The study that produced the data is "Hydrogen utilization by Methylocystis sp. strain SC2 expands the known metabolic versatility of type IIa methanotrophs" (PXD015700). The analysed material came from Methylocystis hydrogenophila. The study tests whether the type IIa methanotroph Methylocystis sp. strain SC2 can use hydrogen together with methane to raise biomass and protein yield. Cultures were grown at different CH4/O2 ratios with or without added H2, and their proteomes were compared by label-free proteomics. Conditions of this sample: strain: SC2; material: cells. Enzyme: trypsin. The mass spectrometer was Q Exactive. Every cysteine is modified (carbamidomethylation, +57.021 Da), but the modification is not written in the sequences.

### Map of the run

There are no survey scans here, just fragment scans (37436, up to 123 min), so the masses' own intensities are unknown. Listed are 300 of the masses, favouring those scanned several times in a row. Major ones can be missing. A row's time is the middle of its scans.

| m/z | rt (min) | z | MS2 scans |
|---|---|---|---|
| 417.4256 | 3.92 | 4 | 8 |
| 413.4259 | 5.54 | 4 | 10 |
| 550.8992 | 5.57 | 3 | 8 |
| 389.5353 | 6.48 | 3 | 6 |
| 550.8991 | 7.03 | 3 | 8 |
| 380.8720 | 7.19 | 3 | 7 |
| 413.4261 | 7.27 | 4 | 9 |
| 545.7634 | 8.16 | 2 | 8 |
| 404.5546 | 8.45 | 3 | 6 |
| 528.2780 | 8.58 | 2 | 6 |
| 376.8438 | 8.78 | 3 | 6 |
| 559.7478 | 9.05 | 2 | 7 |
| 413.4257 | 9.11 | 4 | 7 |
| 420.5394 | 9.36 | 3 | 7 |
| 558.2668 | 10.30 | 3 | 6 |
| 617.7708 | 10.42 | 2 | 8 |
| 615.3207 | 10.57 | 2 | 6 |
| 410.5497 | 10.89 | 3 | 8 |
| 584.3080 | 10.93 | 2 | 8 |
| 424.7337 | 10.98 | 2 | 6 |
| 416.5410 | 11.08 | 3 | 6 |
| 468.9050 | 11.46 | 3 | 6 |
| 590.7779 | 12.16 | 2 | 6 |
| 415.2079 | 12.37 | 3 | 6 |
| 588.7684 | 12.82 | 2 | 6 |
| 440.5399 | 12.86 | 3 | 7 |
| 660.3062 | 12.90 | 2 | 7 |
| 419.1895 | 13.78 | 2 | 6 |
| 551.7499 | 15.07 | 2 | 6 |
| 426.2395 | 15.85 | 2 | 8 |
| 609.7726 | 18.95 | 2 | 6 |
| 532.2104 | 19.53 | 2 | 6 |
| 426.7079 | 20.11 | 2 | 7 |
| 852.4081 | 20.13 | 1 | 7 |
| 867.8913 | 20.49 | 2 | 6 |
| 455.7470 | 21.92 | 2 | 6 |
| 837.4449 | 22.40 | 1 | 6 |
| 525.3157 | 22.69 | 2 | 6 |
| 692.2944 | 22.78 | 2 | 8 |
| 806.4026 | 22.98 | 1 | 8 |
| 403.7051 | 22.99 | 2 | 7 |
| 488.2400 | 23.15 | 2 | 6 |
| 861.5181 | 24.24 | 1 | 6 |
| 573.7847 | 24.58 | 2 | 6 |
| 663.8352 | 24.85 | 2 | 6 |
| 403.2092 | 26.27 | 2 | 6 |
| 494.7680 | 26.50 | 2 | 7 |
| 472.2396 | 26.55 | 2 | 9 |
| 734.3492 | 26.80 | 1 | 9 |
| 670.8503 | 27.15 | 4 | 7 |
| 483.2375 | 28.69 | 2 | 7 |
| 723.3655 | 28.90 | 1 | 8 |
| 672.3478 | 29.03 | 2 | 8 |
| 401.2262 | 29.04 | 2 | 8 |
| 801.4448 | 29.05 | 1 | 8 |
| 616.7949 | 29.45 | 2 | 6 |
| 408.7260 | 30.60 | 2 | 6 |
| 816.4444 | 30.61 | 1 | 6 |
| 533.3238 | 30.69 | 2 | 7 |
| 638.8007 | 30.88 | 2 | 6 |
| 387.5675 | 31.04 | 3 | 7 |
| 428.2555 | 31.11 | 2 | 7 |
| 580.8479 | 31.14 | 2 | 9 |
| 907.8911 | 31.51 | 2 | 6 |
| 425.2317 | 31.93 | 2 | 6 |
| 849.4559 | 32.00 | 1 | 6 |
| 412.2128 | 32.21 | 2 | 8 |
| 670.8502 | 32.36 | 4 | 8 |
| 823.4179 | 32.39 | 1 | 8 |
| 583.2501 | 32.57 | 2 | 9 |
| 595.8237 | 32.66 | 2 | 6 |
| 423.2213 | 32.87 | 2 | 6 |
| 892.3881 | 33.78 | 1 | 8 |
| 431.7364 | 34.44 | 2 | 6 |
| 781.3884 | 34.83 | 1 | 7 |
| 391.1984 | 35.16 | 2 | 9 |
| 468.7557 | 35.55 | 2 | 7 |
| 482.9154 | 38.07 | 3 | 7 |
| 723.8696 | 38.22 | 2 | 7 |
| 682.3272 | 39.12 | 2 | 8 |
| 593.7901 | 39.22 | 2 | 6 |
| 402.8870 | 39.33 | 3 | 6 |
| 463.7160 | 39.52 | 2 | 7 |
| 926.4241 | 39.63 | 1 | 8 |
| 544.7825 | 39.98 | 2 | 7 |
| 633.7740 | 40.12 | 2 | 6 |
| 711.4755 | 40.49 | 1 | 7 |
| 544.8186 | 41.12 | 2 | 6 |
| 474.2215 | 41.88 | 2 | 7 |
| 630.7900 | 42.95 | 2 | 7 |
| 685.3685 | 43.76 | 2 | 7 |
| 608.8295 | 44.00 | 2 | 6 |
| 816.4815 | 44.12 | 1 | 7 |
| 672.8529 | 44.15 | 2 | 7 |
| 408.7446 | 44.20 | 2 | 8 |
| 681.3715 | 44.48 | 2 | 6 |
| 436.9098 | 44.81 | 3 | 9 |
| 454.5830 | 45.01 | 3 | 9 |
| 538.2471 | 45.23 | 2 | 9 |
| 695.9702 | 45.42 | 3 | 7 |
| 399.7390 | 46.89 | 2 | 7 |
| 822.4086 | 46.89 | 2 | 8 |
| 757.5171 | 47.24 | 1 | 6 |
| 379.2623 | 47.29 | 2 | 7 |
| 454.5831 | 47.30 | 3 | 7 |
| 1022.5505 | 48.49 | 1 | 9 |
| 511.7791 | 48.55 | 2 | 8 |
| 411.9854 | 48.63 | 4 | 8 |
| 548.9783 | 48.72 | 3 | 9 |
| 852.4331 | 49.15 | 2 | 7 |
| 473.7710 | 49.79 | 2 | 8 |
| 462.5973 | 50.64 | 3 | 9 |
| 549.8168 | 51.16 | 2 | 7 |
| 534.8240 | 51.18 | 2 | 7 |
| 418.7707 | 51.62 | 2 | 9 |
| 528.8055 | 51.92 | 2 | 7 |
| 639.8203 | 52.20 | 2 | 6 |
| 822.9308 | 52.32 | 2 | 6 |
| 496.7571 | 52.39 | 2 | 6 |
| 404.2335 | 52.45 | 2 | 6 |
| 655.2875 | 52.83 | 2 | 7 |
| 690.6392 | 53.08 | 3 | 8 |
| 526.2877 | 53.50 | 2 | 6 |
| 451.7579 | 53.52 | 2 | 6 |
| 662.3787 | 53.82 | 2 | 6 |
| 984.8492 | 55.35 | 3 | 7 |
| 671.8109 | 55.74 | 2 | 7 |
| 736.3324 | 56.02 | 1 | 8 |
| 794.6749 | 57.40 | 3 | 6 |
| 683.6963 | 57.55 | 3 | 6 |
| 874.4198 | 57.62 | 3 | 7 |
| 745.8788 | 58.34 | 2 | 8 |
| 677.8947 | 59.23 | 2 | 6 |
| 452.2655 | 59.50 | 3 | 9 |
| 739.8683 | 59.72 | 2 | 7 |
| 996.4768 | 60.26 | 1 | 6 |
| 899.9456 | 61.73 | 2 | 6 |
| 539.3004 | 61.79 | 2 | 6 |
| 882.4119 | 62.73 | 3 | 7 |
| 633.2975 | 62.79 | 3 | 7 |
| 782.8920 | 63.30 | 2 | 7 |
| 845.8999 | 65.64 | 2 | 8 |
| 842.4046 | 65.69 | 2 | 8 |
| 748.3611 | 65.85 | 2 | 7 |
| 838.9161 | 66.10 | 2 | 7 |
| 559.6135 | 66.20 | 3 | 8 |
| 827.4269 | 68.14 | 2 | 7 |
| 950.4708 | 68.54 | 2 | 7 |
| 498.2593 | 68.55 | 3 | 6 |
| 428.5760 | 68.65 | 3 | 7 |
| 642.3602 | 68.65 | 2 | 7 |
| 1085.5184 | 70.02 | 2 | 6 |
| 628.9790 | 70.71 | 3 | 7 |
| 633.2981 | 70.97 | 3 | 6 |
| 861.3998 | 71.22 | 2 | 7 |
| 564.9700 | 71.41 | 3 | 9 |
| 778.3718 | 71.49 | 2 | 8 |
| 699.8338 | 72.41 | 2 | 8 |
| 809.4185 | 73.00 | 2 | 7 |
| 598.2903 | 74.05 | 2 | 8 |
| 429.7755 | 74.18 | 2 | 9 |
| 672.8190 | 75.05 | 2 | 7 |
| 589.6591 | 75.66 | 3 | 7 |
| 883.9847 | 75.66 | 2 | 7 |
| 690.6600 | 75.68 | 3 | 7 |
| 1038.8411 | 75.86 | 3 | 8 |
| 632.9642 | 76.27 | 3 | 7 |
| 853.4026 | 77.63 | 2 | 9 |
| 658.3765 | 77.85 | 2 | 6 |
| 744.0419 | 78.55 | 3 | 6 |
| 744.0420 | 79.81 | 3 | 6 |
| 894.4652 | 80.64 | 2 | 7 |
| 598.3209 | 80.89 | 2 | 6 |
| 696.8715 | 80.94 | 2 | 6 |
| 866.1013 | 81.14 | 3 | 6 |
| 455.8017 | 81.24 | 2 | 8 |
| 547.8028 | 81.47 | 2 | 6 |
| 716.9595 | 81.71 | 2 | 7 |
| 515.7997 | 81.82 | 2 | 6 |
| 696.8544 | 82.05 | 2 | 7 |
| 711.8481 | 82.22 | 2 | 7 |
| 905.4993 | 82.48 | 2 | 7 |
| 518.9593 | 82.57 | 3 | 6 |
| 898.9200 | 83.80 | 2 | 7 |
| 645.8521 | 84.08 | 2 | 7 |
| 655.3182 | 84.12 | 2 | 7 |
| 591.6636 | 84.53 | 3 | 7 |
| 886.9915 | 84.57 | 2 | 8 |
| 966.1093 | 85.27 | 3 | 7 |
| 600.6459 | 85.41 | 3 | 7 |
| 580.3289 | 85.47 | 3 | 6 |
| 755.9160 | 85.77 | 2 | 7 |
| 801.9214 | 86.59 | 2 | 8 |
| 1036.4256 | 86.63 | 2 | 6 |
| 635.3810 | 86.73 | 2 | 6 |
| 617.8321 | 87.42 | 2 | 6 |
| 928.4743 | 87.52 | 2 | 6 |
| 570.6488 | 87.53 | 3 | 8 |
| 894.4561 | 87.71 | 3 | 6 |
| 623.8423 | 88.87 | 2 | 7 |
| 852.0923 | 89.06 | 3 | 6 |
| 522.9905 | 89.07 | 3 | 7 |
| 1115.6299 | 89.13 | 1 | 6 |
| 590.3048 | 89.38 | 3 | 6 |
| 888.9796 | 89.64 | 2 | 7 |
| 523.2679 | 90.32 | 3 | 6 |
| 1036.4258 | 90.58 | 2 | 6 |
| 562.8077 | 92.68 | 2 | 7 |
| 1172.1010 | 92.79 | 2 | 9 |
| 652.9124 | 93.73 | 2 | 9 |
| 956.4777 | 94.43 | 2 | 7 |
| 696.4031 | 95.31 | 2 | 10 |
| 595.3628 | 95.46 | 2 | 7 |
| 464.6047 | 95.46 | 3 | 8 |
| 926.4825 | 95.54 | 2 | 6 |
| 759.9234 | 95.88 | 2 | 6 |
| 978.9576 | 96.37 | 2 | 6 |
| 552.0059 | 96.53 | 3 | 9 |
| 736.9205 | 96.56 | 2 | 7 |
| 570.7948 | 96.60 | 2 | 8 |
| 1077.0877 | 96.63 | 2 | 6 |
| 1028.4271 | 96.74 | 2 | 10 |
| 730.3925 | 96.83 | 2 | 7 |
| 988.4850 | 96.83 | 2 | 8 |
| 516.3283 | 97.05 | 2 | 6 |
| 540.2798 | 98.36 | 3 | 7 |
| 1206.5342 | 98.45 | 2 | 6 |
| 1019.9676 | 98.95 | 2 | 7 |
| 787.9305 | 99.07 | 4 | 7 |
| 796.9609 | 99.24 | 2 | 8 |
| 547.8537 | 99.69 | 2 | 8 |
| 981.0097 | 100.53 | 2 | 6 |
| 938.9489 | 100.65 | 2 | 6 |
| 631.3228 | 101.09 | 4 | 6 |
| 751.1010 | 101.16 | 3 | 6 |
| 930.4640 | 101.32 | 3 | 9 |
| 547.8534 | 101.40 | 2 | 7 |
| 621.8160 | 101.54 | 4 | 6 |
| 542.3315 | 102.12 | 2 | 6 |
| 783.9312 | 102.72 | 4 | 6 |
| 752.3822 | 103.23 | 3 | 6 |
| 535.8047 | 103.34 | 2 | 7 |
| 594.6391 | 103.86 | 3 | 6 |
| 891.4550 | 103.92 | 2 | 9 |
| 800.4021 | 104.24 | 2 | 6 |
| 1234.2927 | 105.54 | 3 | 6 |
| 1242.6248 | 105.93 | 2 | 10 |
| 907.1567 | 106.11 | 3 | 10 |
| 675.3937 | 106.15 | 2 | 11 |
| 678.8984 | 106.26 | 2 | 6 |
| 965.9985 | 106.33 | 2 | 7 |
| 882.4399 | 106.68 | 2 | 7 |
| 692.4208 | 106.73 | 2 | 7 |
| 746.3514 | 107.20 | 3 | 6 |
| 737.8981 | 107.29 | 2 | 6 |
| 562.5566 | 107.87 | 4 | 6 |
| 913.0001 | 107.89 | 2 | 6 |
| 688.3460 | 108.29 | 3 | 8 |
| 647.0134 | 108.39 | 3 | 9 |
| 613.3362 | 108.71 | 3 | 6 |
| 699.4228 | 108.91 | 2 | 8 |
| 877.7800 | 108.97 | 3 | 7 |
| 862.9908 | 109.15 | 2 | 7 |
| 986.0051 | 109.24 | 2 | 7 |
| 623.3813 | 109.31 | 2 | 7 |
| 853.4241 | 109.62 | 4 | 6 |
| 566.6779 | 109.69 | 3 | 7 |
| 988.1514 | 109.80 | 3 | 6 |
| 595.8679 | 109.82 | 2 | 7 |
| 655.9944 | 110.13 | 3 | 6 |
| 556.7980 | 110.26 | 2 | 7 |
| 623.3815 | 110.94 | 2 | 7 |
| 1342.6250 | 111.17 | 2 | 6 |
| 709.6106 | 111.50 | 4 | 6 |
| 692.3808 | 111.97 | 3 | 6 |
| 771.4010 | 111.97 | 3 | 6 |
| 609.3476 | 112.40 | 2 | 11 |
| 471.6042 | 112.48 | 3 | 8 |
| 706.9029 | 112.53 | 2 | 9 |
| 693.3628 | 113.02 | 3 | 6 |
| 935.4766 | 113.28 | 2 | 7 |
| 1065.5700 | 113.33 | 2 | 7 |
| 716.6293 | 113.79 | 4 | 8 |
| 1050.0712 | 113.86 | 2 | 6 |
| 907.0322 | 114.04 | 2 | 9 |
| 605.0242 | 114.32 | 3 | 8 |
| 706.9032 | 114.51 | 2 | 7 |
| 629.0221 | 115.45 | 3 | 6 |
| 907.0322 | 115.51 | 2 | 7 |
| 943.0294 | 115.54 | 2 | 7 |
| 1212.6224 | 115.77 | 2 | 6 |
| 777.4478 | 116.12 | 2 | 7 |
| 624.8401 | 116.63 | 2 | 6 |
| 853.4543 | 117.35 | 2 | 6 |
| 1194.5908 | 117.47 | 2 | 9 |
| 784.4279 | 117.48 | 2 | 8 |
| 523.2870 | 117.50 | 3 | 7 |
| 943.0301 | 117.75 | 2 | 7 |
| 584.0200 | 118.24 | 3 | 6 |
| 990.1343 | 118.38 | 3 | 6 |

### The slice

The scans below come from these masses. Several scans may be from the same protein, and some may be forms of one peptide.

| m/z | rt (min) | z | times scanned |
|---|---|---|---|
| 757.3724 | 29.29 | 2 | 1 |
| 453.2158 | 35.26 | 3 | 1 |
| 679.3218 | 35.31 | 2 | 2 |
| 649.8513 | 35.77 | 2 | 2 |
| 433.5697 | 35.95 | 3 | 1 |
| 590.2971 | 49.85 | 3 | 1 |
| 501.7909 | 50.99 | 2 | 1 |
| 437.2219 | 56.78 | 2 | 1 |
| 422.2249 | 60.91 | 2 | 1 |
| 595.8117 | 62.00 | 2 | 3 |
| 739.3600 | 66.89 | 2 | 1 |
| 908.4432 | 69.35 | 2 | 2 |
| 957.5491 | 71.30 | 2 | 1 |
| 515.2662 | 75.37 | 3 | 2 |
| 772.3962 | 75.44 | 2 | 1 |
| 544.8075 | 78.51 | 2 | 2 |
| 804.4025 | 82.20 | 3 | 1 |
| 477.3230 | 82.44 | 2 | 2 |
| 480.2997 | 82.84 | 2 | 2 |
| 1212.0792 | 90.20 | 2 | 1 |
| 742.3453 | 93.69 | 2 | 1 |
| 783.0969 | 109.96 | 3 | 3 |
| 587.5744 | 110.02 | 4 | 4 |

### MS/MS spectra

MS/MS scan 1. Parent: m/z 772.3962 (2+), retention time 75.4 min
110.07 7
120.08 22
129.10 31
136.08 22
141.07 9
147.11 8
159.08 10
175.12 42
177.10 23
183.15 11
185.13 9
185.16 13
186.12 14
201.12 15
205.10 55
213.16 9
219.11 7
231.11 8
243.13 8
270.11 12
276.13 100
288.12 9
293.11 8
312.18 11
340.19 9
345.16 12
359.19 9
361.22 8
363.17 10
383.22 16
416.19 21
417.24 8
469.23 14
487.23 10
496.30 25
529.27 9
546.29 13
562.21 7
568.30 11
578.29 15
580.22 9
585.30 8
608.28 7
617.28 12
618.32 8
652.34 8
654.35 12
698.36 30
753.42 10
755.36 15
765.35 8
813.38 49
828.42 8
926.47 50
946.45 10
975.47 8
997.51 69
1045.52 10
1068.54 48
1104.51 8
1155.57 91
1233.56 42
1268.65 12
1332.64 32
Identified fragments: 110.07 = H immonium, 120.08 = F immonium, 141.07 = int. SA-H2O, 159.08 = int. SA, 175.12 = y1, 177.10 = a2, 185.13 = int. AL, 201.12 = int. LS, 205.10 = b2, 219.11 = int. FA, 276.13 = b3, 312.18 = y2, 383.22 = y3, 496.30 = y4, 529.27 = b6-H2O, 578.29 = y11++, 618.32 = b7, 698.36 = y6, 813.38 = y7, 828.42 = b9-H2O, 926.47 = y8, 997.51 = y9, 1068.54 = y10, 1155.57 = y11, 1268.65 = y12
Candidate sequences:
1. GFALSAALDSDIAHR | high, 99%
Source protein: 3-methylmercaptopropionyl-CoA dehydrogenase (EHO51_10630, A0A3G8M7I9, Methylocystis rosea)

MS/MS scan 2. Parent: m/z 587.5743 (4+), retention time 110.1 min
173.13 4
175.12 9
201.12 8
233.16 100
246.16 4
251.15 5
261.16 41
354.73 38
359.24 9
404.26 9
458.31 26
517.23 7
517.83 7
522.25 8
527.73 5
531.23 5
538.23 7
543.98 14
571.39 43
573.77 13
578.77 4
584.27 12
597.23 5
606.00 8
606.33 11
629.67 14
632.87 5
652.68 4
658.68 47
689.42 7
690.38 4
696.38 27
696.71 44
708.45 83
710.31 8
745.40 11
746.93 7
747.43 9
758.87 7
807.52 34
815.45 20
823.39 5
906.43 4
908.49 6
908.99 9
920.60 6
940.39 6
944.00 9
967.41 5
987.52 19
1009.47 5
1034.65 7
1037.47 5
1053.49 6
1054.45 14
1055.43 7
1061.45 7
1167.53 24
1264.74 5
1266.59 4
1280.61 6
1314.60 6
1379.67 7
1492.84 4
Identified fragments: 173.13 = int. IS-CO, 175.12 = y1, 201.12 = int. IS, 233.16 = a2, 246.16 = y2, 251.15 = int. HL, 261.16 = b2, 354.73 = y6++, 359.24 = y3, 404.26 = y7++, 458.31 = y4, 517.83 = y9++, 543.98 = y14+++, 571.39 = y5, 606.00 = y16+++, 606.33 = y16+++ M+1, 629.67 = y17+++, 632.87 = y11++, 658.68 = y18+++, 689.42 = y12++, 696.38 = y19+++, 696.71 = y19+++ M+1, 708.45 = y6, 745.40 = y20+++, 746.93 = y13++, 747.43 = y13++ M+1, 807.52 = y7, 815.45 = y14++, 908.49 = y16++, 908.99 = y16++ M+1, 920.60 = y8, 944.00 = y17++, 987.52 = y18++, 1034.65 = y9, 1264.74 = y11, 1492.84 = y13
Candidate sequences:
1. IFISAGEHDLTENIVHLVLAR | high, 99%
Source protein: 3-methylmercaptopropionyl-CoA dehydrogenase (EHO51_10630, A0A3G8M7I9, Methylocystis rosea)

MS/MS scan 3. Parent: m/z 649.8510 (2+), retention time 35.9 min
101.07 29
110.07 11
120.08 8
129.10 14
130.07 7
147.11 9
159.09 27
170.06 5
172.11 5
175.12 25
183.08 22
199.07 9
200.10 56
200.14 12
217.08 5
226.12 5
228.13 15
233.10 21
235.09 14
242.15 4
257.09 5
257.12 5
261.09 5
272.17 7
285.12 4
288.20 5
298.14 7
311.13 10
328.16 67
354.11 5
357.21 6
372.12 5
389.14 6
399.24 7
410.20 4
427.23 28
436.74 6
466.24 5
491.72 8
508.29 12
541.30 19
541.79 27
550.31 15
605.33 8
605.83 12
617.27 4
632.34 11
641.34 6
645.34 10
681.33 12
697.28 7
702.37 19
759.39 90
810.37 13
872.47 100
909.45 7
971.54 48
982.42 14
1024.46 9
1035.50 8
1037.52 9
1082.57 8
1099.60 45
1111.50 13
Identified fragments: 101.07 = Q immonium, 110.07 = H immonium, 172.11 = a2, 175.12 = y1, 183.08 = b2-NH3, 200.10 = b2, 200.14 = int. QV-CO, 228.13 = int. QV, 257.12 = int. QQ, 288.20 = y2, 311.13 = b3-NH3, 328.16 = b3, 399.24 = a4, 410.20 = b4-NH3, 427.23 = b4, 436.74 = y8++, 508.29 = y4, 541.79 = y10-NH3++, 550.31 = y10++, 605.83 = y11-NH3++, 641.34 = precursor-NH3++, 645.34 = y5, 702.37 = y6, 759.39 = y7, 872.47 = y8, 971.54 = y9, 1082.57 = y10-NH3, 1099.60 = y10
Candidate sequences:
1. AQQVLGGHGYIR | high, 99%
Source protein: 3-methylmercaptopropionyl-CoA dehydrogenase (EHO51_10630, A0A3G8M7I9, Methylocystis rosea)

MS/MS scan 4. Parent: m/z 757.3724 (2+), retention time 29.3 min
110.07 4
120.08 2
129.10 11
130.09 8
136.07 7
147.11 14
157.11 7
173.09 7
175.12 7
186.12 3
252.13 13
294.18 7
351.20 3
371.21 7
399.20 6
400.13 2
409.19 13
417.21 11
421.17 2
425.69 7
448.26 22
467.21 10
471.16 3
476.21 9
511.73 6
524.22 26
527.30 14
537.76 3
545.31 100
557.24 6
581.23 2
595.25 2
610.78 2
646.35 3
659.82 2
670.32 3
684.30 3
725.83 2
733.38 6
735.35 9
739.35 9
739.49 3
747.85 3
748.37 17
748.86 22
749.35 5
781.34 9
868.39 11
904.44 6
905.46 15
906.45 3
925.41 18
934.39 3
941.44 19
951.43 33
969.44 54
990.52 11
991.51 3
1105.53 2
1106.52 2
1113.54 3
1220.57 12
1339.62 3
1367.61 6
Identified fragments: 110.07 = H immonium, 120.08 = F immonium, 129.10 = y1-H2O, 130.09 = y1-NH3, 147.11 = y1, 252.13 = int. PPG, 294.18 = y2, 351.20 = y3, 399.20 = int. PPGF, 409.19 = b3, 425.69 = b8-H2O++, 448.26 = y4, 476.21 = b9-H2O++, 524.22 = b4, 545.31 = y5, 595.25 = b5, 610.78 = b12++, 646.35 = y6, 670.32 = y13-H2O++, 733.38 = y7, 748.37 = precursor-H2O++, 748.86 = precursor-NH3++, 781.34 = b7, 868.39 = b8, 941.44 = a9, 951.43 = b9-H2O, 969.44 = b9, 990.52 = y10, 1220.57 = b12, 1339.62 = y13-H2O, 1367.61 = b13
Candidate sequences:
1. RHDDASVSTPPGFK | high, 99%
Source protein: 3-methylmercaptopropionyl-CoA dehydrogenase (EHO51_10630, A0A3G8M7I9, Methylocystis rosea)

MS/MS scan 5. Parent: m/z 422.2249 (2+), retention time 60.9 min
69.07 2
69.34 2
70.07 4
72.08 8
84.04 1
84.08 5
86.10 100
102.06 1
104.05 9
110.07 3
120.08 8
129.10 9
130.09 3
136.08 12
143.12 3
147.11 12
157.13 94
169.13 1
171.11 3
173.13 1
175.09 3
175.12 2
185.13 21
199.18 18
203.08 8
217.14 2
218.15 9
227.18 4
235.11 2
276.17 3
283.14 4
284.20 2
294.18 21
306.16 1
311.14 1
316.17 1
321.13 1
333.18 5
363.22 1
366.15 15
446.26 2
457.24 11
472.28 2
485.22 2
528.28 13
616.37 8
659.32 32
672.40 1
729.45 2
Identified fragments: 84.08 = K-NH3 immonium, 86.10 = L/I immonium, 104.05 = M immonium, 120.08 = F immonium, 129.10 = y1-H2O, 130.09 = y1-NH3, 136.08 = Y immonium, 147.11 = y1, 157.13 = a2, 175.09 = int. MA-CO, 185.13 = b2, 203.08 = int. MA, 235.11 = int. AY, 276.17 = y2-H2O, 283.14 = int. YF-CO, 294.18 = y2, 311.14 = int. YF, 316.17 = b3, 366.15 = int. MAY, 457.24 = y3, 528.28 = y4, 659.32 = y5
Candidate sequences:
1. AIMAYFK | high, 98%
Source protein: 3-methylmercaptopropionyl-CoA dehydrogenase (EHO51_10630, A0A3G8M7I9, Methylocystis rosea)

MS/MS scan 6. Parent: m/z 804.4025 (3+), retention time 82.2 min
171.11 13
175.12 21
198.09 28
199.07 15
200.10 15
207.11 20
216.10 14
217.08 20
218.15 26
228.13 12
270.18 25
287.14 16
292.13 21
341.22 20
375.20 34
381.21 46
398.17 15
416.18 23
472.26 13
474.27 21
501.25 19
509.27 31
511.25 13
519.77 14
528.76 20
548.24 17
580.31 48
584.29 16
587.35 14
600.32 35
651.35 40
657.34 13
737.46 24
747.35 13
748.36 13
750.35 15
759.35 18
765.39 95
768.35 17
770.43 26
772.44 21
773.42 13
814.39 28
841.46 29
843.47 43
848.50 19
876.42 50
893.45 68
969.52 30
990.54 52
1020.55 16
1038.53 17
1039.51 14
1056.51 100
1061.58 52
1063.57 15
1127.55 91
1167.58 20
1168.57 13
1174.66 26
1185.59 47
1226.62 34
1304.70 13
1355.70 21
Identified fragments: 171.11 = b2, 198.09 = int. QS-H2O, 199.07 = int. SE-H2O, 200.10 = int. AQ, 216.10 = int. QS, 217.08 = int. SE, 218.15 = y2, 228.13 = int. GVA, 270.18 = b3, 287.14 = int. AQS, 292.13 = int. YQ, 341.22 = b4, 381.21 = y3, 416.18 = int. AQSE, 472.26 = b5, 509.27 = y4, 528.76 = y9++, 580.31 = y5, 600.32 = b6, 651.35 = y6, 657.34 = b7, 748.36 = y7-NH3, 765.39 = y7, 770.43 = b8, 841.46 = b9, 876.42 = y8-NH3, 893.45 = y8, 969.52 = b10, 1038.53 = b11-H2O, 1056.51 = y9, 1127.55 = y10, 1167.58 = b12-H2O, 1168.57 = b12-NH3, 1185.59 = b12, 1226.62 = y11, 1355.70 = b14
Candidate sequences:
1. LGVAMQGLAQSEVAYQNAAQYAK | high, 99%
Source protein: 3-methylmercaptopropionyl-CoA dehydrogenase (EHO51_10630, A0A3G8M7I9, Methylocystis rosea)

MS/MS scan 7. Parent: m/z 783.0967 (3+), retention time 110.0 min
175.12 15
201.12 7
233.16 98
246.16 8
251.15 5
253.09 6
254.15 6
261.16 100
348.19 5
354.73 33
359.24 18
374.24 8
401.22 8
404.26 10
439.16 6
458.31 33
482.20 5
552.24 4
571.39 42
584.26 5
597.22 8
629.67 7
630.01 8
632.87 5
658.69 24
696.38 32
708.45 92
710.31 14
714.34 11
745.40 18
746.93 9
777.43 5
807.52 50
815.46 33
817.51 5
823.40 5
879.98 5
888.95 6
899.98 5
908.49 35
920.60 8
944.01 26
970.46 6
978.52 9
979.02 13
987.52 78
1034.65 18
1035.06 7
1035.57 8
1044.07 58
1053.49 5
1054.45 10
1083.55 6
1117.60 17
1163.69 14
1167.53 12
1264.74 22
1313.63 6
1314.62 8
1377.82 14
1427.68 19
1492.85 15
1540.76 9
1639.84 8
Same neutral mass as scan 2, at another charge and at about the same time. The peaks in common include scan 2's y13++, y14++, y16++, y17++, y18++, y18+++, y19+++ and y20+++.
Identified fragments: 175.12 = y1, 201.12 = int. IS, 233.16 = a2, 246.16 = y2, 251.15 = int. HL, 253.09 = int. HD, 261.16 = b2, 348.19 = int. FIS, 354.73 = y6++, 359.24 = y3, 374.24 = b3, 404.26 = y7++, 439.16 = int. GEHD, 458.31 = y4, 571.39 = y5, 632.87 = y11++, 658.69 = y18+++, 696.38 = y19+++, 708.45 = y6, 714.34 = b13++, 745.40 = y20+++, 746.93 = y13++, 777.43 = precursor-NH3+++, 807.52 = y7, 815.46 = y14++, 879.98 = y15++, 888.95 = b16++, 899.98 = y16-NH3++, 908.49 = y16++, 920.60 = y8, 944.01 = y17++, 970.46 = b9, 978.52 = y18-H2O++, 979.02 = y18-NH3++, 987.52 = y18++, 1034.65 = y9, 1035.06 = y19-H2O++, 1044.07 = y19++, 1083.55 = b10, 1117.60 = y20++, 1163.69 = y10, 1264.74 = y11, 1313.63 = b12, 1377.82 = y12, 1427.68 = b13, 1492.85 = y13, 1540.76 = b14, 1639.84 = b15
Candidate sequences:
1. IFISAGEHDLTENIVHLVLAR | high, 99%
Source protein: 3-methylmercaptopropionyl-CoA dehydrogenase (EHO51_10630, A0A3G8M7I9, Methylocystis rosea)

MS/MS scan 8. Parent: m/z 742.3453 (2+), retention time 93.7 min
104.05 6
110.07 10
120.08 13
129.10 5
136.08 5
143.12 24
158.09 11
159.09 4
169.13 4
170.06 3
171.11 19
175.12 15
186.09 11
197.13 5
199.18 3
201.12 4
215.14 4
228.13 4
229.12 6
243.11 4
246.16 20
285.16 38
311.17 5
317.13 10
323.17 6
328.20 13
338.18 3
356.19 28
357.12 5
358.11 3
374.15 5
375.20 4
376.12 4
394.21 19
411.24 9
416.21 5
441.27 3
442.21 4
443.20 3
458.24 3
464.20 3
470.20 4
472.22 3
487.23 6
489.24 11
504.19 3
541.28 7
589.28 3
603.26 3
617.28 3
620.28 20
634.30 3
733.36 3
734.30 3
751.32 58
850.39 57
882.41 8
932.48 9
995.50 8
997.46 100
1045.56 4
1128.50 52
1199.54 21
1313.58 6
Identified fragments: 104.05 = M immonium, 120.08 = F immonium, 143.12 = a2, 158.09 = y1-NH3, 171.11 = b2, 175.12 = y1, 186.09 = int. NA, 228.13 = int. LN, 246.16 = y2, 285.16 = b3, 317.13 = int. NAM, 328.20 = a4, 338.18 = b4-H2O, 356.19 = b4, 375.20 = y3, 464.20 = int. NAMF, 472.22 = y4-NH3, 487.23 = b5, 489.24 = y4, 603.26 = y5-NH3, 617.28 = b6-NH3, 620.28 = y5, 634.30 = b6, 734.30 = y6-NH3, 751.32 = y6, 850.39 = y7, 997.46 = y8, 1128.50 = y9, 1199.54 = y10, 1313.58 = y11
Candidate sequences:
1. GLNAMFVMMNEAR | high, 99%
Source protein: 3-methylmercaptopropionyl-CoA dehydrogenase (EHO51_10630, A0A3G8M7I9, Methylocystis rosea)

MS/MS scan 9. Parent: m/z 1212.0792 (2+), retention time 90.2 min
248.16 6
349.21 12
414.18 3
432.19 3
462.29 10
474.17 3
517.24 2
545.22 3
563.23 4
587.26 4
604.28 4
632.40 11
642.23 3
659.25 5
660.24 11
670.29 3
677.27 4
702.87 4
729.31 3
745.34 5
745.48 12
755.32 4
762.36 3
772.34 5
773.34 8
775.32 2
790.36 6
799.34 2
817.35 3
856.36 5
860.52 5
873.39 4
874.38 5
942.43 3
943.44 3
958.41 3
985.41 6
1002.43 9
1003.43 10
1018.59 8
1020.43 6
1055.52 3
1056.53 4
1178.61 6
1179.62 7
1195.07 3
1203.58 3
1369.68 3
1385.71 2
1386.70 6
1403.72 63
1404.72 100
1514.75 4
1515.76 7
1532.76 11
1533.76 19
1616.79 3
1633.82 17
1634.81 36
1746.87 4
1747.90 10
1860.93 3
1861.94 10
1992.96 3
Identified fragments: 248.16 = y2, 349.21 = y3, 414.18 = b4-H2O, 432.19 = b4, 462.29 = y4, 545.22 = b5-H2O, 563.23 = b5, 632.40 = y6, 659.25 = b6-H2O, 660.24 = b6-NH3, 677.27 = b6, 745.48 = y7, 762.36 = a7, 772.34 = b7-H2O, 773.34 = b7-NH3, 790.36 = b7, 860.52 = y8, 873.39 = b8-H2O, 874.38 = b8-NH3, 1002.43 = b9-H2O, 1003.43 = b9-NH3, 1018.59 = y10, 1020.43 = b9, 1178.61 = y11, 1203.58 = precursor-NH3++, 1385.71 = y13-H2O, 1386.70 = y13-NH3, 1403.72 = y13, 1404.72 = y13 M+1, 1514.75 = y14-H2O, 1515.76 = y14-NH3, 1532.76 = y14, 1533.76 = y14 M+1, 1616.79 = y15-NH3, 1633.82 = y15, 1746.87 = y16, 1860.93 = y17
Candidate sequences:
1. WSGTMNLTEPQCGTDLGLLTTK | high, 99%
Source protein: 3-methylmercaptopropionyl-CoA dehydrogenase (EHO51_10630, A0A3G8M7I9, Methylocystis rosea)

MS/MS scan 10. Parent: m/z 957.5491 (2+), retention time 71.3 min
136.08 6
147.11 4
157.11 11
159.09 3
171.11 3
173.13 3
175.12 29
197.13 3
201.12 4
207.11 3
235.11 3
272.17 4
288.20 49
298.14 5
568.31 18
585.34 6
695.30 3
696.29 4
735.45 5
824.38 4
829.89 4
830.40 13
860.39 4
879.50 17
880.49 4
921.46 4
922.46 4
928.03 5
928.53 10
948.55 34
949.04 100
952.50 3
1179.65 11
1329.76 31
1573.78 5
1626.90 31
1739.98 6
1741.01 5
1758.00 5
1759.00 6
Identified fragments: no ion series assigned
Candidate sequences: unidentified

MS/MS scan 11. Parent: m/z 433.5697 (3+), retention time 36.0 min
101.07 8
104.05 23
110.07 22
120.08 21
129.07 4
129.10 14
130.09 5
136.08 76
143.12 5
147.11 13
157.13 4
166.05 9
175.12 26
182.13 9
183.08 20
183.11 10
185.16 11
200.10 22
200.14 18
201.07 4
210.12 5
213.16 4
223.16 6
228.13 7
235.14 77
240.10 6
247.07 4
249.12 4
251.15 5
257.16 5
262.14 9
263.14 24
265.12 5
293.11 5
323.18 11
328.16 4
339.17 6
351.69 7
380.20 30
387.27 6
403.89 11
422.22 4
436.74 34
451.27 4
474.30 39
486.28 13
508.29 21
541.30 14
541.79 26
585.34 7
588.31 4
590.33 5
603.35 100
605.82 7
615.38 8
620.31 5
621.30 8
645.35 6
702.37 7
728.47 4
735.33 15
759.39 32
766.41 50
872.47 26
The same neutral mass as scan 3, at another charge and at about the same time. The peaks in common include that scan's b3, y1, y4, y5, y6, y7, y8 and y8++.
Identified fragments: 101.07 = Q immonium, 110.07 = H immonium, 136.08 = Y immonium, 175.12 = y1, 183.08 = b2-NH3, 200.10 = b2, 228.13 = int. LGG, 323.18 = y5++, 328.16 = b3, 351.69 = y6++, 380.20 = y7++, 436.74 = y8++, 451.27 = y3, 486.28 = y9++, 508.29 = y4, 541.79 = y10-NH3++, 605.82 = y11-NH3++, 645.35 = y5, 702.37 = y6, 759.39 = y7, 872.47 = y8
Candidate sequences:
1. AQQVLGGHGYIR | high, 99%
Source protein: 3-methylmercaptopropionyl-CoA dehydrogenase (EHO51_10630, A0A3G8M7I9, Methylocystis rosea)

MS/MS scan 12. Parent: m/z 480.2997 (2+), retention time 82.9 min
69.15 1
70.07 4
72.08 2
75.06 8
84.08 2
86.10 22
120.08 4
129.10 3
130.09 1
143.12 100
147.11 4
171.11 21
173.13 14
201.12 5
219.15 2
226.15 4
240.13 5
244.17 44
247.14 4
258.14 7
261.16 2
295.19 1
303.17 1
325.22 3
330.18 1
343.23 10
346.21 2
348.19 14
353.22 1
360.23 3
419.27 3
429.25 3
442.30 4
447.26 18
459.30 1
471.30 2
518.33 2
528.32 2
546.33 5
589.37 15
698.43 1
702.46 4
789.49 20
Identified fragments: 70.07 = P immonium, 72.08 = V immonium, 84.08 = K-NH3 immonium, 86.10 = L/I immonium, 120.08 = F immonium, 129.10 = y1-H2O, 130.09 = y1-NH3, 143.12 = a2, 147.11 = y1, 171.11 = b2, 173.13 = int. IS-CO, 201.12 = int. IS, 219.15 = int. FV-CO, 226.15 = y2-H2O, 240.13 = b3-H2O, 244.17 = y2, 247.14 = int. FV, 258.14 = b3, 261.16 = int. LF, 295.19 = y5++, 325.22 = y3-H2O, 330.18 = int. SLF-H2O, 343.23 = y3, 346.21 = int. FVV, 348.19 = int. SLF, 353.22 = b4-H2O, 360.23 = int. LFV, 442.30 = y4, 447.26 = int. SLFV, 459.30 = int. LFVV, 471.30 = precursor-H2O++, 589.37 = y5, 698.43 = b7-H2O, 702.46 = y6, 789.49 = y7
Candidate sequences:
1. GISLFVVPK | high, 99%
Source protein: 3-methylmercaptopropionyl-CoA dehydrogenase (EHO51_10630, A0A3G8M7I9, Methylocystis rosea)

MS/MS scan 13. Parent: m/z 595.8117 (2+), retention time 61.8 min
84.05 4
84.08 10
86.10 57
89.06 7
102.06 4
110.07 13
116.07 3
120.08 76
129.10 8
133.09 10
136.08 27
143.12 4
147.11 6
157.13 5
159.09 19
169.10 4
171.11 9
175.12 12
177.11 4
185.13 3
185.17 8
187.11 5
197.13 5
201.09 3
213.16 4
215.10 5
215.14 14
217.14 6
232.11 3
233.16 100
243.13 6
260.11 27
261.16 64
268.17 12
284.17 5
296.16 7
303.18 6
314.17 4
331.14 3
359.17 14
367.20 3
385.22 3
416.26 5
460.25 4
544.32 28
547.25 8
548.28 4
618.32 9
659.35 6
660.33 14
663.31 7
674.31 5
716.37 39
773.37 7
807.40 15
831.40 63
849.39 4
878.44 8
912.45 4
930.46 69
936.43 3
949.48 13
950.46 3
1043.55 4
Identified fragments: 86.10 = L/I immonium, 120.08 = F immonium, 143.12 = int. LG-CO, 157.13 = int. AL-CO, 171.11 = int. LG, 175.12 = y1, 185.13 = int. AL, 185.17 = int. LV-CO, 187.11 = int. VD-CO, 213.16 = int. LV, 215.10 = int. VD, 233.16 = a2, 261.16 = b2, 303.18 = y3, 416.26 = y4, 544.32 = y6, 659.35 = y7, 716.37 = y8, 831.40 = y9, 912.45 = y10-H2O, 930.46 = y10, 1043.55 = y11
Candidate sequences:
1. FLVDGDGALGAR | high, 99%
Source protein: a variant or close relative of 3-methylmercaptopropionyl-CoA dehydrogenase (EHO51_10630, A0A3G8M7I9, Methylocystis rosea)

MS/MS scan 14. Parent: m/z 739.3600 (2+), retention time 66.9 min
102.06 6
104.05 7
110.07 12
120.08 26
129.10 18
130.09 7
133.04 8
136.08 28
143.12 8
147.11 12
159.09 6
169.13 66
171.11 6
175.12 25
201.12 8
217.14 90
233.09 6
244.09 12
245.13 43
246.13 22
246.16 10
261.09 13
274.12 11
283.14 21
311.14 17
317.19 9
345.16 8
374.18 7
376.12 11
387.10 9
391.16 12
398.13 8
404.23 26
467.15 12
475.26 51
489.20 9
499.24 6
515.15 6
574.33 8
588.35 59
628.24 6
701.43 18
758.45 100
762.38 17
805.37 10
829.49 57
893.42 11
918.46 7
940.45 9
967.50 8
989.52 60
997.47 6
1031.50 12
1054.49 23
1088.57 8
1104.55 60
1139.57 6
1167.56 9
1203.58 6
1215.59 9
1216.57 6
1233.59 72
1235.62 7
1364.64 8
Identified fragments: 102.06 = E immonium, 104.05 = M immonium, 133.04 = C(cam) immonium, 143.12 = int. GL-CO, 171.11 = int. GL, 175.12 = y1, 217.14 = a2, 233.09 = int. ME-CO, 245.13 = b2, 246.16 = y2, 261.09 = int. ME, 317.19 = y3, 374.18 = b3, 376.12 = int. MED, 404.23 = y4, 475.26 = y5, 489.20 = b4, 588.35 = y6, 701.43 = y7, 758.45 = y8, 829.49 = y9, 989.52 = y10, 1104.55 = y11, 1215.59 = y12-H2O, 1216.57 = y12-NH3, 1233.59 = y12
Candidate sequences:
1. LMEDCAGLLASAAR | high, 99%
Source protein: EF-P lysine aminoacylase GenX (genX, A0ABX6EII9, Methylocystis rosea)

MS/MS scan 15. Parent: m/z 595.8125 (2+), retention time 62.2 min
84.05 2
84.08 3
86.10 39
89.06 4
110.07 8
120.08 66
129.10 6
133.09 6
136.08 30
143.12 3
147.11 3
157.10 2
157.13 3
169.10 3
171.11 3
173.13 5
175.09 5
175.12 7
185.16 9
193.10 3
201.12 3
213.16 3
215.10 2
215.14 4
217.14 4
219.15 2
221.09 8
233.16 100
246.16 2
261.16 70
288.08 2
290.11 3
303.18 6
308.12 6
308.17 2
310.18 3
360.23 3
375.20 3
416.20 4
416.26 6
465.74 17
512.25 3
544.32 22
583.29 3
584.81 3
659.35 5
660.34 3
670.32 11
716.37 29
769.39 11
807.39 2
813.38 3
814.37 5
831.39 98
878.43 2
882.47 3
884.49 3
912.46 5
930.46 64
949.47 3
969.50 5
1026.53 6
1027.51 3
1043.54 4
The same precursor as scan 13 and at about the same time. The peaks in common include scan 13's y3, y4, y6, y7, y8, y9, y10 and y11.
Identified fragments: 86.10 = L/I immonium, 120.08 = F immonium, 143.12 = int. LG-CO, 171.11 = int. LG, 175.12 = y1, 185.16 = int. LV-CO, 213.16 = int. LV, 215.10 = int. VD, 233.16 = a2, 246.16 = y2, 261.16 = b2, 288.08 = int. DGD, 303.18 = y3, 360.23 = b3, 416.20 = y9++, 416.26 = y4, 465.74 = y10++, 544.32 = y6, 659.35 = y7, 716.37 = y8, 813.38 = y9-H2O, 814.37 = y9-NH3, 831.39 = y9, 912.46 = y10-H2O, 930.46 = y10, 1026.53 = y11-NH3, 1043.54 = y11
Candidate sequences:
1. FLVDGDGALGAR | high, 99%
Source protein: a variant or close relative of 3-methylmercaptopropionyl-CoA dehydrogenase (EHO51_10630, A0A3G8M7I9, Methylocystis rosea)

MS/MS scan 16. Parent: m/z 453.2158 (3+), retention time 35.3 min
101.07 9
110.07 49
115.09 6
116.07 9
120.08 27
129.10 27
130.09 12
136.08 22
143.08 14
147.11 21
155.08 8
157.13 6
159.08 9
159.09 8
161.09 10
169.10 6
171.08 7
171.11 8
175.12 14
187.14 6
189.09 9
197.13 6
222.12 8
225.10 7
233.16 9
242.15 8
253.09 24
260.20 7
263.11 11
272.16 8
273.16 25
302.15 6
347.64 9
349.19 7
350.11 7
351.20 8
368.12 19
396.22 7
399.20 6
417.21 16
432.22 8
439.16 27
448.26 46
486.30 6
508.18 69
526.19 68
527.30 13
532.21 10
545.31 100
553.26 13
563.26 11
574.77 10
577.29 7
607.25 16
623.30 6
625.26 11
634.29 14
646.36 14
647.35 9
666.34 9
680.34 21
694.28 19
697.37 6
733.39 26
Relative to scan 4, the neutral mass is about 156.10 Da lighter. Shared peaks include that scan's y1, y3, y4, y5, y6 and y7. Shifted by that mass: that scan's b3 to 253.09 (b2 here), b4 to 368.12 (b3 here), b5 to 439.16 (b4 here).
Identified fragments: 110.07 = H immonium, 120.08 = F immonium, 129.10 = y1-H2O, 130.09 = y1-NH3, 147.11 = y1, 155.08 = int. PG, 159.08 = int. AS, 161.09 = int. ST-CO, 171.08 = int. ST-H2O, 189.09 = int. ST, 225.10 = a2, 253.09 = b2, 273.16 = y5++, 302.15 = int. PGF, 347.64 = b7-H2O++, 350.11 = b3-H2O, 351.20 = y3, 368.12 = b3, 399.20 = int. PPGF, 439.16 = b4, 448.26 = y4, 508.18 = b5-H2O, 526.19 = b5, 545.31 = y5, 607.25 = b6-H2O, 625.26 = b6, 646.36 = y6, 694.28 = b7-H2O, 733.39 = y7
Candidate sequences:
1. HDDASVSTPPGFK | high, 99%
Source protein: 3-methylmercaptopropionyl-CoA dehydrogenase (EHO51_10630, A0A3G8M7I9, Methylocystis rosea)

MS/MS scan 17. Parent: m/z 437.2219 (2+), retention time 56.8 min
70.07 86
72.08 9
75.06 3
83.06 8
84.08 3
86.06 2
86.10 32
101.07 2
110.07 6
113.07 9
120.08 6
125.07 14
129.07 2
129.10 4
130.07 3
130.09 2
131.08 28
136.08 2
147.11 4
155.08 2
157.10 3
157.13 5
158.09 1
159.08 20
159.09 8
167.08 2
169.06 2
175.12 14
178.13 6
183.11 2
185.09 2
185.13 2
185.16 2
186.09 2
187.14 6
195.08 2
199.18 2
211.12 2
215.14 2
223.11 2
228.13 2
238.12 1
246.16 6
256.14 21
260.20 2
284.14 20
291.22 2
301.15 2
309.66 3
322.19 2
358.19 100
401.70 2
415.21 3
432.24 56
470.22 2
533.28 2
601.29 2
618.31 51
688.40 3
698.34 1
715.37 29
Identified fragments: 70.07 = P immonium, 131.08 = a2, 157.10 = int. SP-CO, 158.09 = y1-NH3, 159.08 = b2, 159.09 = W immonium, 167.08 = int. SP-H2O, 175.12 = y1, 185.09 = int. SP, 228.13 = a3, 238.12 = b3-H2O, 246.16 = y2, 256.14 = int. PW-CO, 284.14 = int. PW, 301.15 = y4-NH3++, 309.66 = y4++, 358.19 = y5++, 401.70 = y6++, 415.21 = y3-NH3, 432.24 = y3, 470.22 = int. PWW, 601.29 = y4-NH3, 618.31 = y4, 698.34 = y5-NH3, 715.37 = y5
Candidate sequences:
1. ASPWWAR | high, 98%
Source protein: EF-P lysine aminoacylase GenX (genX, A0ABX6EII9, Methylocystis rosea)

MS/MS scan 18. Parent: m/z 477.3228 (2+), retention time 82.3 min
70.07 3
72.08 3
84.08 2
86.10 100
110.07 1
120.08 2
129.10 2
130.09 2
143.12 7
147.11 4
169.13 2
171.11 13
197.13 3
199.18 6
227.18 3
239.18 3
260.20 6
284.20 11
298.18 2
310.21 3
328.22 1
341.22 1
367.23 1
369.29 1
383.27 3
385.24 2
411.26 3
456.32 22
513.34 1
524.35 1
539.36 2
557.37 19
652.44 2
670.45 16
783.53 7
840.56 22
Identified fragments: 70.07 = P immonium, 72.08 = V immonium, 84.08 = K-NH3 immonium, 86.10 = L/I immonium, 129.10 = y1-H2O, 130.09 = y1-NH3, 143.12 = a2, 147.11 = y1, 169.13 = int. PV-CO, 171.11 = b2, 197.13 = int. PV, 199.18 = int. LL-CO, 227.18 = int. LL, 260.20 = y2, 284.20 = b3, 298.18 = int. TPV, 310.21 = int. PVL, 328.22 = int. LLT, 383.27 = y7-H2O++, 385.24 = int. GLLT, 411.26 = int. LTPV, 456.32 = y4, 539.36 = y5-H2O, 557.37 = y5, 652.44 = y6-H2O, 670.45 = y6, 783.53 = y7, 840.56 = y8
Candidate sequences:
1. LGLLTPVLK | high, 99%
Source protein: 3-methylmercaptopropionyl-CoA dehydrogenase (EHO51_10630, A0A3G8M7I9, Methylocystis rosea)

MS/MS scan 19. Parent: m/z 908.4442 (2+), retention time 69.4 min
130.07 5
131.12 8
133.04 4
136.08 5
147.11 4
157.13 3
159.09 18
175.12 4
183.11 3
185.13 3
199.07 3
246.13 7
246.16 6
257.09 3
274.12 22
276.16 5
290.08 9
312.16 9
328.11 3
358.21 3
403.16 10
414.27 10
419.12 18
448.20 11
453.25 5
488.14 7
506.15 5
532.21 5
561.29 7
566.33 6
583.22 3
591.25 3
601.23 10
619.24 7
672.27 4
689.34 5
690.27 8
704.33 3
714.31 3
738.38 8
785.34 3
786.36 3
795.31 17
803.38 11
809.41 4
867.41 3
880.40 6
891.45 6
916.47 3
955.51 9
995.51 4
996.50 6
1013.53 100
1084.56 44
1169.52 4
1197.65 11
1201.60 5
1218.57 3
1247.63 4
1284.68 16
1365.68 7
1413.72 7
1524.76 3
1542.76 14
Identified fragments: no ion series assigned
Candidate sequences: unknown

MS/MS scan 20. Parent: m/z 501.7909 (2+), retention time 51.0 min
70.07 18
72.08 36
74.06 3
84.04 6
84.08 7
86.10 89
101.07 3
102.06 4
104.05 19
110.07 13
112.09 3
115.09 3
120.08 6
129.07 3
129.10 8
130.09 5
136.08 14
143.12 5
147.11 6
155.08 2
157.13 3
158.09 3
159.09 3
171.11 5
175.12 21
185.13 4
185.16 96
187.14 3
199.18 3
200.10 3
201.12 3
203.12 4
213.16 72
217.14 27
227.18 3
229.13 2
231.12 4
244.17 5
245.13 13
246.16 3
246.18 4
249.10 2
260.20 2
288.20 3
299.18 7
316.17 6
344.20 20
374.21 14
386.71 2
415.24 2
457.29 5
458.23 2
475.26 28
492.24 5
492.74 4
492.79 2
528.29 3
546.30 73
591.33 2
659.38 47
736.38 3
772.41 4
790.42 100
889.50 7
Identified fragments: 72.08 = V immonium, 74.06 = T immonium, 86.10 = L/I immonium, 101.07 = int. GA-CO, 104.05 = M immonium, 112.09 = R-NH3 immonium, 129.07 = int. GA, 157.13 = int. LA-CO, 158.09 = y1-NH3, 175.12 = y1, 185.13 = int. LA, 185.16 = a2, 200.10 = int. GAA, 203.12 = int. VM-CO, 213.16 = b2, 217.14 = int. ML-CO, 229.13 = y2-NH3, 231.12 = int. VM, 245.13 = int. ML, 246.16 = y2, 316.17 = int. MLA, 344.20 = b3, 374.21 = y4, 386.71 = y8-H2O++, 415.24 = int. VMLA, 458.23 = y5-NH3, 475.26 = y5, 492.79 = precursor-H2O++, 528.29 = y6-H2O, 546.30 = y6, 659.38 = y7, 772.41 = y8-H2O, 790.42 = y8, 889.50 = y9
Candidate sequences:
1. LVMLATGAAR | high, 99%
Source protein: EF-P lysine aminoacylase GenX (genX, A0ABX6EII9, Methylocystis rosea)

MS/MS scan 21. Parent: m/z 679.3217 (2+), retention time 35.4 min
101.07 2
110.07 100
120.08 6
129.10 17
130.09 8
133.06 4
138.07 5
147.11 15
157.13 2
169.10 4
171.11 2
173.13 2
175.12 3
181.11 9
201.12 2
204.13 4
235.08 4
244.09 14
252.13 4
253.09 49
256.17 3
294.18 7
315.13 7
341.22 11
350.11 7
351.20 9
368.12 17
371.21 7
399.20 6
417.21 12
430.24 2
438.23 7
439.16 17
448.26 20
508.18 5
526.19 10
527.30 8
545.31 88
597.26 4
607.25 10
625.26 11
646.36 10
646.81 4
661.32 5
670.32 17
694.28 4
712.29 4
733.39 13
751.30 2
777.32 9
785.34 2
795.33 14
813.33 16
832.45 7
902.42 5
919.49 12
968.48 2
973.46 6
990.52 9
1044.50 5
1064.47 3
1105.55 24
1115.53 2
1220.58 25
Same neutral mass as scan 16, in a different charge state and at about the same time. Recurring here: that scan's b5, b6, y1, y3, y4, y5, y6 and y7.
Identified fragments: 110.07 = H immonium, 120.08 = F immonium, 129.10 = y1-H2O, 130.09 = y1-NH3, 147.11 = y1, 235.08 = b2-H2O, 252.13 = int. PPG, 253.09 = b2, 294.18 = y2, 350.11 = b3-H2O, 351.20 = y3, 368.12 = b3, 399.20 = int. PPGF, 430.24 = y4-H2O, 439.16 = b4, 448.26 = y4, 508.18 = b5-H2O, 526.19 = b5, 545.31 = y5, 597.26 = b12-H2O++, 607.25 = b6-H2O, 625.26 = b6, 646.36 = y6, 670.32 = precursor-H2O++, 694.28 = b7-H2O, 712.29 = b7, 733.39 = y7, 795.33 = b8-H2O, 813.33 = b8, 832.45 = y8, 919.49 = y9, 990.52 = y10, 1064.47 = b11, 1105.55 = y11, 1220.58 = y12
Candidate sequences:
1. HDDASVSTPPGFK | high, 99%
Source protein: 3-methylmercaptopropionyl-CoA dehydrogenase (EHO51_10630, A0A3G8M7I9, Methylocystis rosea)

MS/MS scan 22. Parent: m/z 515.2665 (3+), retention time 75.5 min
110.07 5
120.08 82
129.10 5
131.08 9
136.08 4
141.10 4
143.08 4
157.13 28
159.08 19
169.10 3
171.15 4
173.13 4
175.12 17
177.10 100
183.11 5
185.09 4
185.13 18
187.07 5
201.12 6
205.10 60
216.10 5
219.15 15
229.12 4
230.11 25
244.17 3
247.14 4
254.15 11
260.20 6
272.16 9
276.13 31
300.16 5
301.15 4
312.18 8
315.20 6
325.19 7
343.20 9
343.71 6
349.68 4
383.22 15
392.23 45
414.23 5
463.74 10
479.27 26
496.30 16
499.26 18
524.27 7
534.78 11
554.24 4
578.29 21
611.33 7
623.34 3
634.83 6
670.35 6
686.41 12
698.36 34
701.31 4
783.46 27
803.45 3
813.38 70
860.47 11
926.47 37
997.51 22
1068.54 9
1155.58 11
Same neutral mass as scan 1, at another charge and at about the same time. The peaks in common include that scan's y4, y6, y7, y8, y9, y10, y11 and y11++.
Identified fragments: 110.07 = H immonium, 120.08 = F immonium, 131.08 = int. SA-CO, 143.08 = int. AA, 157.13 = int. AL-CO, 159.08 = int. SA, 173.13 = int. LS-CO, 175.12 = y1, 177.10 = a2, 183.11 = int. LS-H2O, 185.13 = int. AL, 201.12 = int. LS, 205.10 = b2, 229.12 = int. LD, 230.11 = int. SAA, 254.15 = int. ALS-H2O, 272.16 = int. ALS, 276.13 = b3, 300.16 = int. ALD, 312.18 = y2, 343.20 = int. ALSA, 349.68 = y6++, 383.22 = y3, 463.74 = y8++, 496.30 = y4, 499.26 = y9++, 534.78 = y10++, 578.29 = y11++, 611.33 = y5, 634.83 = y12++, 670.35 = y13++, 698.36 = y6, 813.38 = y7, 926.47 = y8, 997.51 = y9, 1068.54 = y10, 1155.58 = y11
Candidate sequences:
1. GFALSAALDSDIAHR | high, 99%
Source protein: 3-methylmercaptopropionyl-CoA dehydrogenase (EHO51_10630, A0A3G8M7I9, Methylocystis rosea)

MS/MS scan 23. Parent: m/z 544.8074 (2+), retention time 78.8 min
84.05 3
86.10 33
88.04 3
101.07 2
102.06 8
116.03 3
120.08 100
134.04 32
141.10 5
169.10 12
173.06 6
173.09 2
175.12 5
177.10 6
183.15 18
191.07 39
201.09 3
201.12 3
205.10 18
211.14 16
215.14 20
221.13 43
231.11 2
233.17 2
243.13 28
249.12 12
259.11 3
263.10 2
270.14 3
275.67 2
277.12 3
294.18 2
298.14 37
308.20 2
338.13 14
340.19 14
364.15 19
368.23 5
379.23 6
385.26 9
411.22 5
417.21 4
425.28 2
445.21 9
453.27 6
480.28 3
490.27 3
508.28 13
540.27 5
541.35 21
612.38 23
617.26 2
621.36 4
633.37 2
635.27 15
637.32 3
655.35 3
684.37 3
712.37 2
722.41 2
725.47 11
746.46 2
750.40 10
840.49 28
Identified fragments: no ion series assigned
Candidate sequences: unidentified

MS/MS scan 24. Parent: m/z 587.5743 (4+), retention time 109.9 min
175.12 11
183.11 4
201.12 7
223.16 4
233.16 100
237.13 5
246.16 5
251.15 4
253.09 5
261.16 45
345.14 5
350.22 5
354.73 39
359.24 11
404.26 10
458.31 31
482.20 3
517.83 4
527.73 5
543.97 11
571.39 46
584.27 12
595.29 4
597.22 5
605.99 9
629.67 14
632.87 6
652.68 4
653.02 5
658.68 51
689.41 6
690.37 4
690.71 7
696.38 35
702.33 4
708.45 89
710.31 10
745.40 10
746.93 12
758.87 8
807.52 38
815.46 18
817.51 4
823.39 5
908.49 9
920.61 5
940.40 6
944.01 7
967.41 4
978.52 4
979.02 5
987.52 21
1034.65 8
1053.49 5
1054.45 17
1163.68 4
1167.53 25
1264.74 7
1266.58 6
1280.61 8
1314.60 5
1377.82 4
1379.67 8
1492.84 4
The same precursor as scan 2 and at about the same time. Shared peaks include that scan's y16++, y16+++, y17++, y17+++, y18++, y18+++, y19+++ and y20+++.
Identified fragments: 175.12 = y1, 183.11 = int. IS-H2O, 201.12 = int. IS, 223.16 = int. HL-CO, 233.16 = a2, 237.13 = int. VH, 246.16 = y2, 251.15 = int. HL, 253.09 = int. HD, 261.16 = b2, 345.14 = int. TEN, 350.22 = int. IVH, 354.73 = y6++, 359.24 = y3, 404.26 = y7++, 458.31 = y4, 517.83 = y9++, 543.97 = y14+++, 571.39 = y5, 605.99 = y16+++, 629.67 = y17+++, 632.87 = y11++, 658.68 = y18+++, 689.41 = y12++, 696.38 = y19+++, 708.45 = y6, 745.40 = y20+++, 746.93 = y13++, 807.52 = y7, 815.46 = y14++, 908.49 = y16++, 920.61 = y8, 944.01 = y17++, 978.52 = y18-H2O++, 979.02 = y18-NH3++, 987.52 = y18++, 1034.65 = y9, 1163.68 = y10, 1264.74 = y11, 1377.82 = y12, 1492.84 = y13
Candidate sequences:
1. IFISAGEHDLTENIVHLVLAR | high, 99%
Source protein: 3-methylmercaptopropionyl-CoA dehydrogenase (EHO51_10630, A0A3G8M7I9, Methylocystis rosea)

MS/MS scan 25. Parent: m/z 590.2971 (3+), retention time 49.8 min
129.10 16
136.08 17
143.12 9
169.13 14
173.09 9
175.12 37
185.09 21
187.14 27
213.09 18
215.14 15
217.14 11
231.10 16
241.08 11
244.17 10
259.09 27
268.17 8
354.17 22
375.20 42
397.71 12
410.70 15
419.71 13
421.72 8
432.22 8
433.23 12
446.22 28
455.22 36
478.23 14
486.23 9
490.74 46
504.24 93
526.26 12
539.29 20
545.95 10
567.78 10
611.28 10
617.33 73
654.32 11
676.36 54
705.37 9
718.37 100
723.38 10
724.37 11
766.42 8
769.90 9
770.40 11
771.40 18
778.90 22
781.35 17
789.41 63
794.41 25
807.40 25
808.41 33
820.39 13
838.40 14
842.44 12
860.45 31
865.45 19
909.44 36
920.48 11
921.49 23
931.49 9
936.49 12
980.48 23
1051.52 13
Identified fragments: no ion series assigned
Candidate sequences: none found

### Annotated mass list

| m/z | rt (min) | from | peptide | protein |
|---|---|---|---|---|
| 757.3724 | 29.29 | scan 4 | RHDDASVSTPPGFK | 3-methylmercaptopropionyl-CoA dehydrogenase (A0A3G8M7I9) |
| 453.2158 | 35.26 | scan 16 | HDDASVSTPPGFK | 3-methylmercaptopropionyl-CoA dehydrogenase (A0A3G8M7I9) |
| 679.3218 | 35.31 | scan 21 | HDDASVSTPPGFK | 3-methylmercaptopropionyl-CoA dehydrogenase (A0A3G8M7I9) |
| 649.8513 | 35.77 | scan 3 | AQQVLGGHGYIR | 3-methylmercaptopropionyl-CoA dehydrogenase (A0A3G8M7I9) |
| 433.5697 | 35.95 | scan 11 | AQQVLGGHGYIR | 3-methylmercaptopropionyl-CoA dehydrogenase (A0A3G8M7I9) |
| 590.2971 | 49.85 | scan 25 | not assigned | - |
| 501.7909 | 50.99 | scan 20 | LVMLATGAAR | genX |
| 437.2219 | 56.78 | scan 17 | ASPWWAR | genX |
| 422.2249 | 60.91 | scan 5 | AIMAYFK | 3-methylmercaptopropionyl-CoA dehydrogenase (A0A3G8M7I9) |
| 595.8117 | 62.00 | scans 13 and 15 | FLVDGDGALGAR | a variant or close relative of 3-methylmercaptopropionyl-CoA dehydrogenase (A0A3G8M7I9) |
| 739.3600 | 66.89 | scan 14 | LMEDCAGLLASAAR | genX |
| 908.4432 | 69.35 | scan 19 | not assigned | - |
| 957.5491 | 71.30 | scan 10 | not assigned | - |
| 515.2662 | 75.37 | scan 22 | GFALSAALDSDIAHR | 3-methylmercaptopropionyl-CoA dehydrogenase (A0A3G8M7I9) |
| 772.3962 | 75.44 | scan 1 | GFALSAALDSDIAHR | 3-methylmercaptopropionyl-CoA dehydrogenase (A0A3G8M7I9) |
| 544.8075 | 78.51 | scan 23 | not assigned | - |
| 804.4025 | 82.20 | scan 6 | LGVAMQGLAQSEVAYQNAAQYAK | 3-methylmercaptopropionyl-CoA dehydrogenase (A0A3G8M7I9) |
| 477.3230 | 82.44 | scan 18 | LGLLTPVLK | 3-methylmercaptopropionyl-CoA dehydrogenase (A0A3G8M7I9) |
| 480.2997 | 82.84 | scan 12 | GISLFVVPK | 3-methylmercaptopropionyl-CoA dehydrogenase (A0A3G8M7I9) |
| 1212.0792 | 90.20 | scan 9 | WSGTMNLTEPQCGTDLGLLTTK | 3-methylmercaptopropionyl-CoA dehydrogenase (A0A3G8M7I9) |
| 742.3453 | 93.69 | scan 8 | GLNAMFVMMNEAR | 3-methylmercaptopropionyl-CoA dehydrogenase (A0A3G8M7I9) |
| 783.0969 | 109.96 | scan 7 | IFISAGEHDLTENIVHLVLAR | 3-methylmercaptopropionyl-CoA dehydrogenase (A0A3G8M7I9) |
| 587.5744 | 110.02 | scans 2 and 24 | IFISAGEHDLTENIVHLVLAR | 3-methylmercaptopropionyl-CoA dehydrogenase (A0A3G8M7I9) |

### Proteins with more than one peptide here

- Scans 1, 2, 3, 4, 5, 6, 7, 8, 9, 11, 12, 13, 15, 16, 18, 21, 22 and 24: 12 peptides of 3-methylmercaptopropionyl-CoA dehydrogenase (EHO51_10630, A0A3G8M7I9, Methylocystis rosea) or of its close relatives.
- Scans 14, 17 and 20: 3 peptides of EF-P lysine aminoacylase GenX (genX, A0ABX6EII9, Methylocystis rosea). These scans cover residues 4-10, 130-143 and 322-331 of its 347 residues.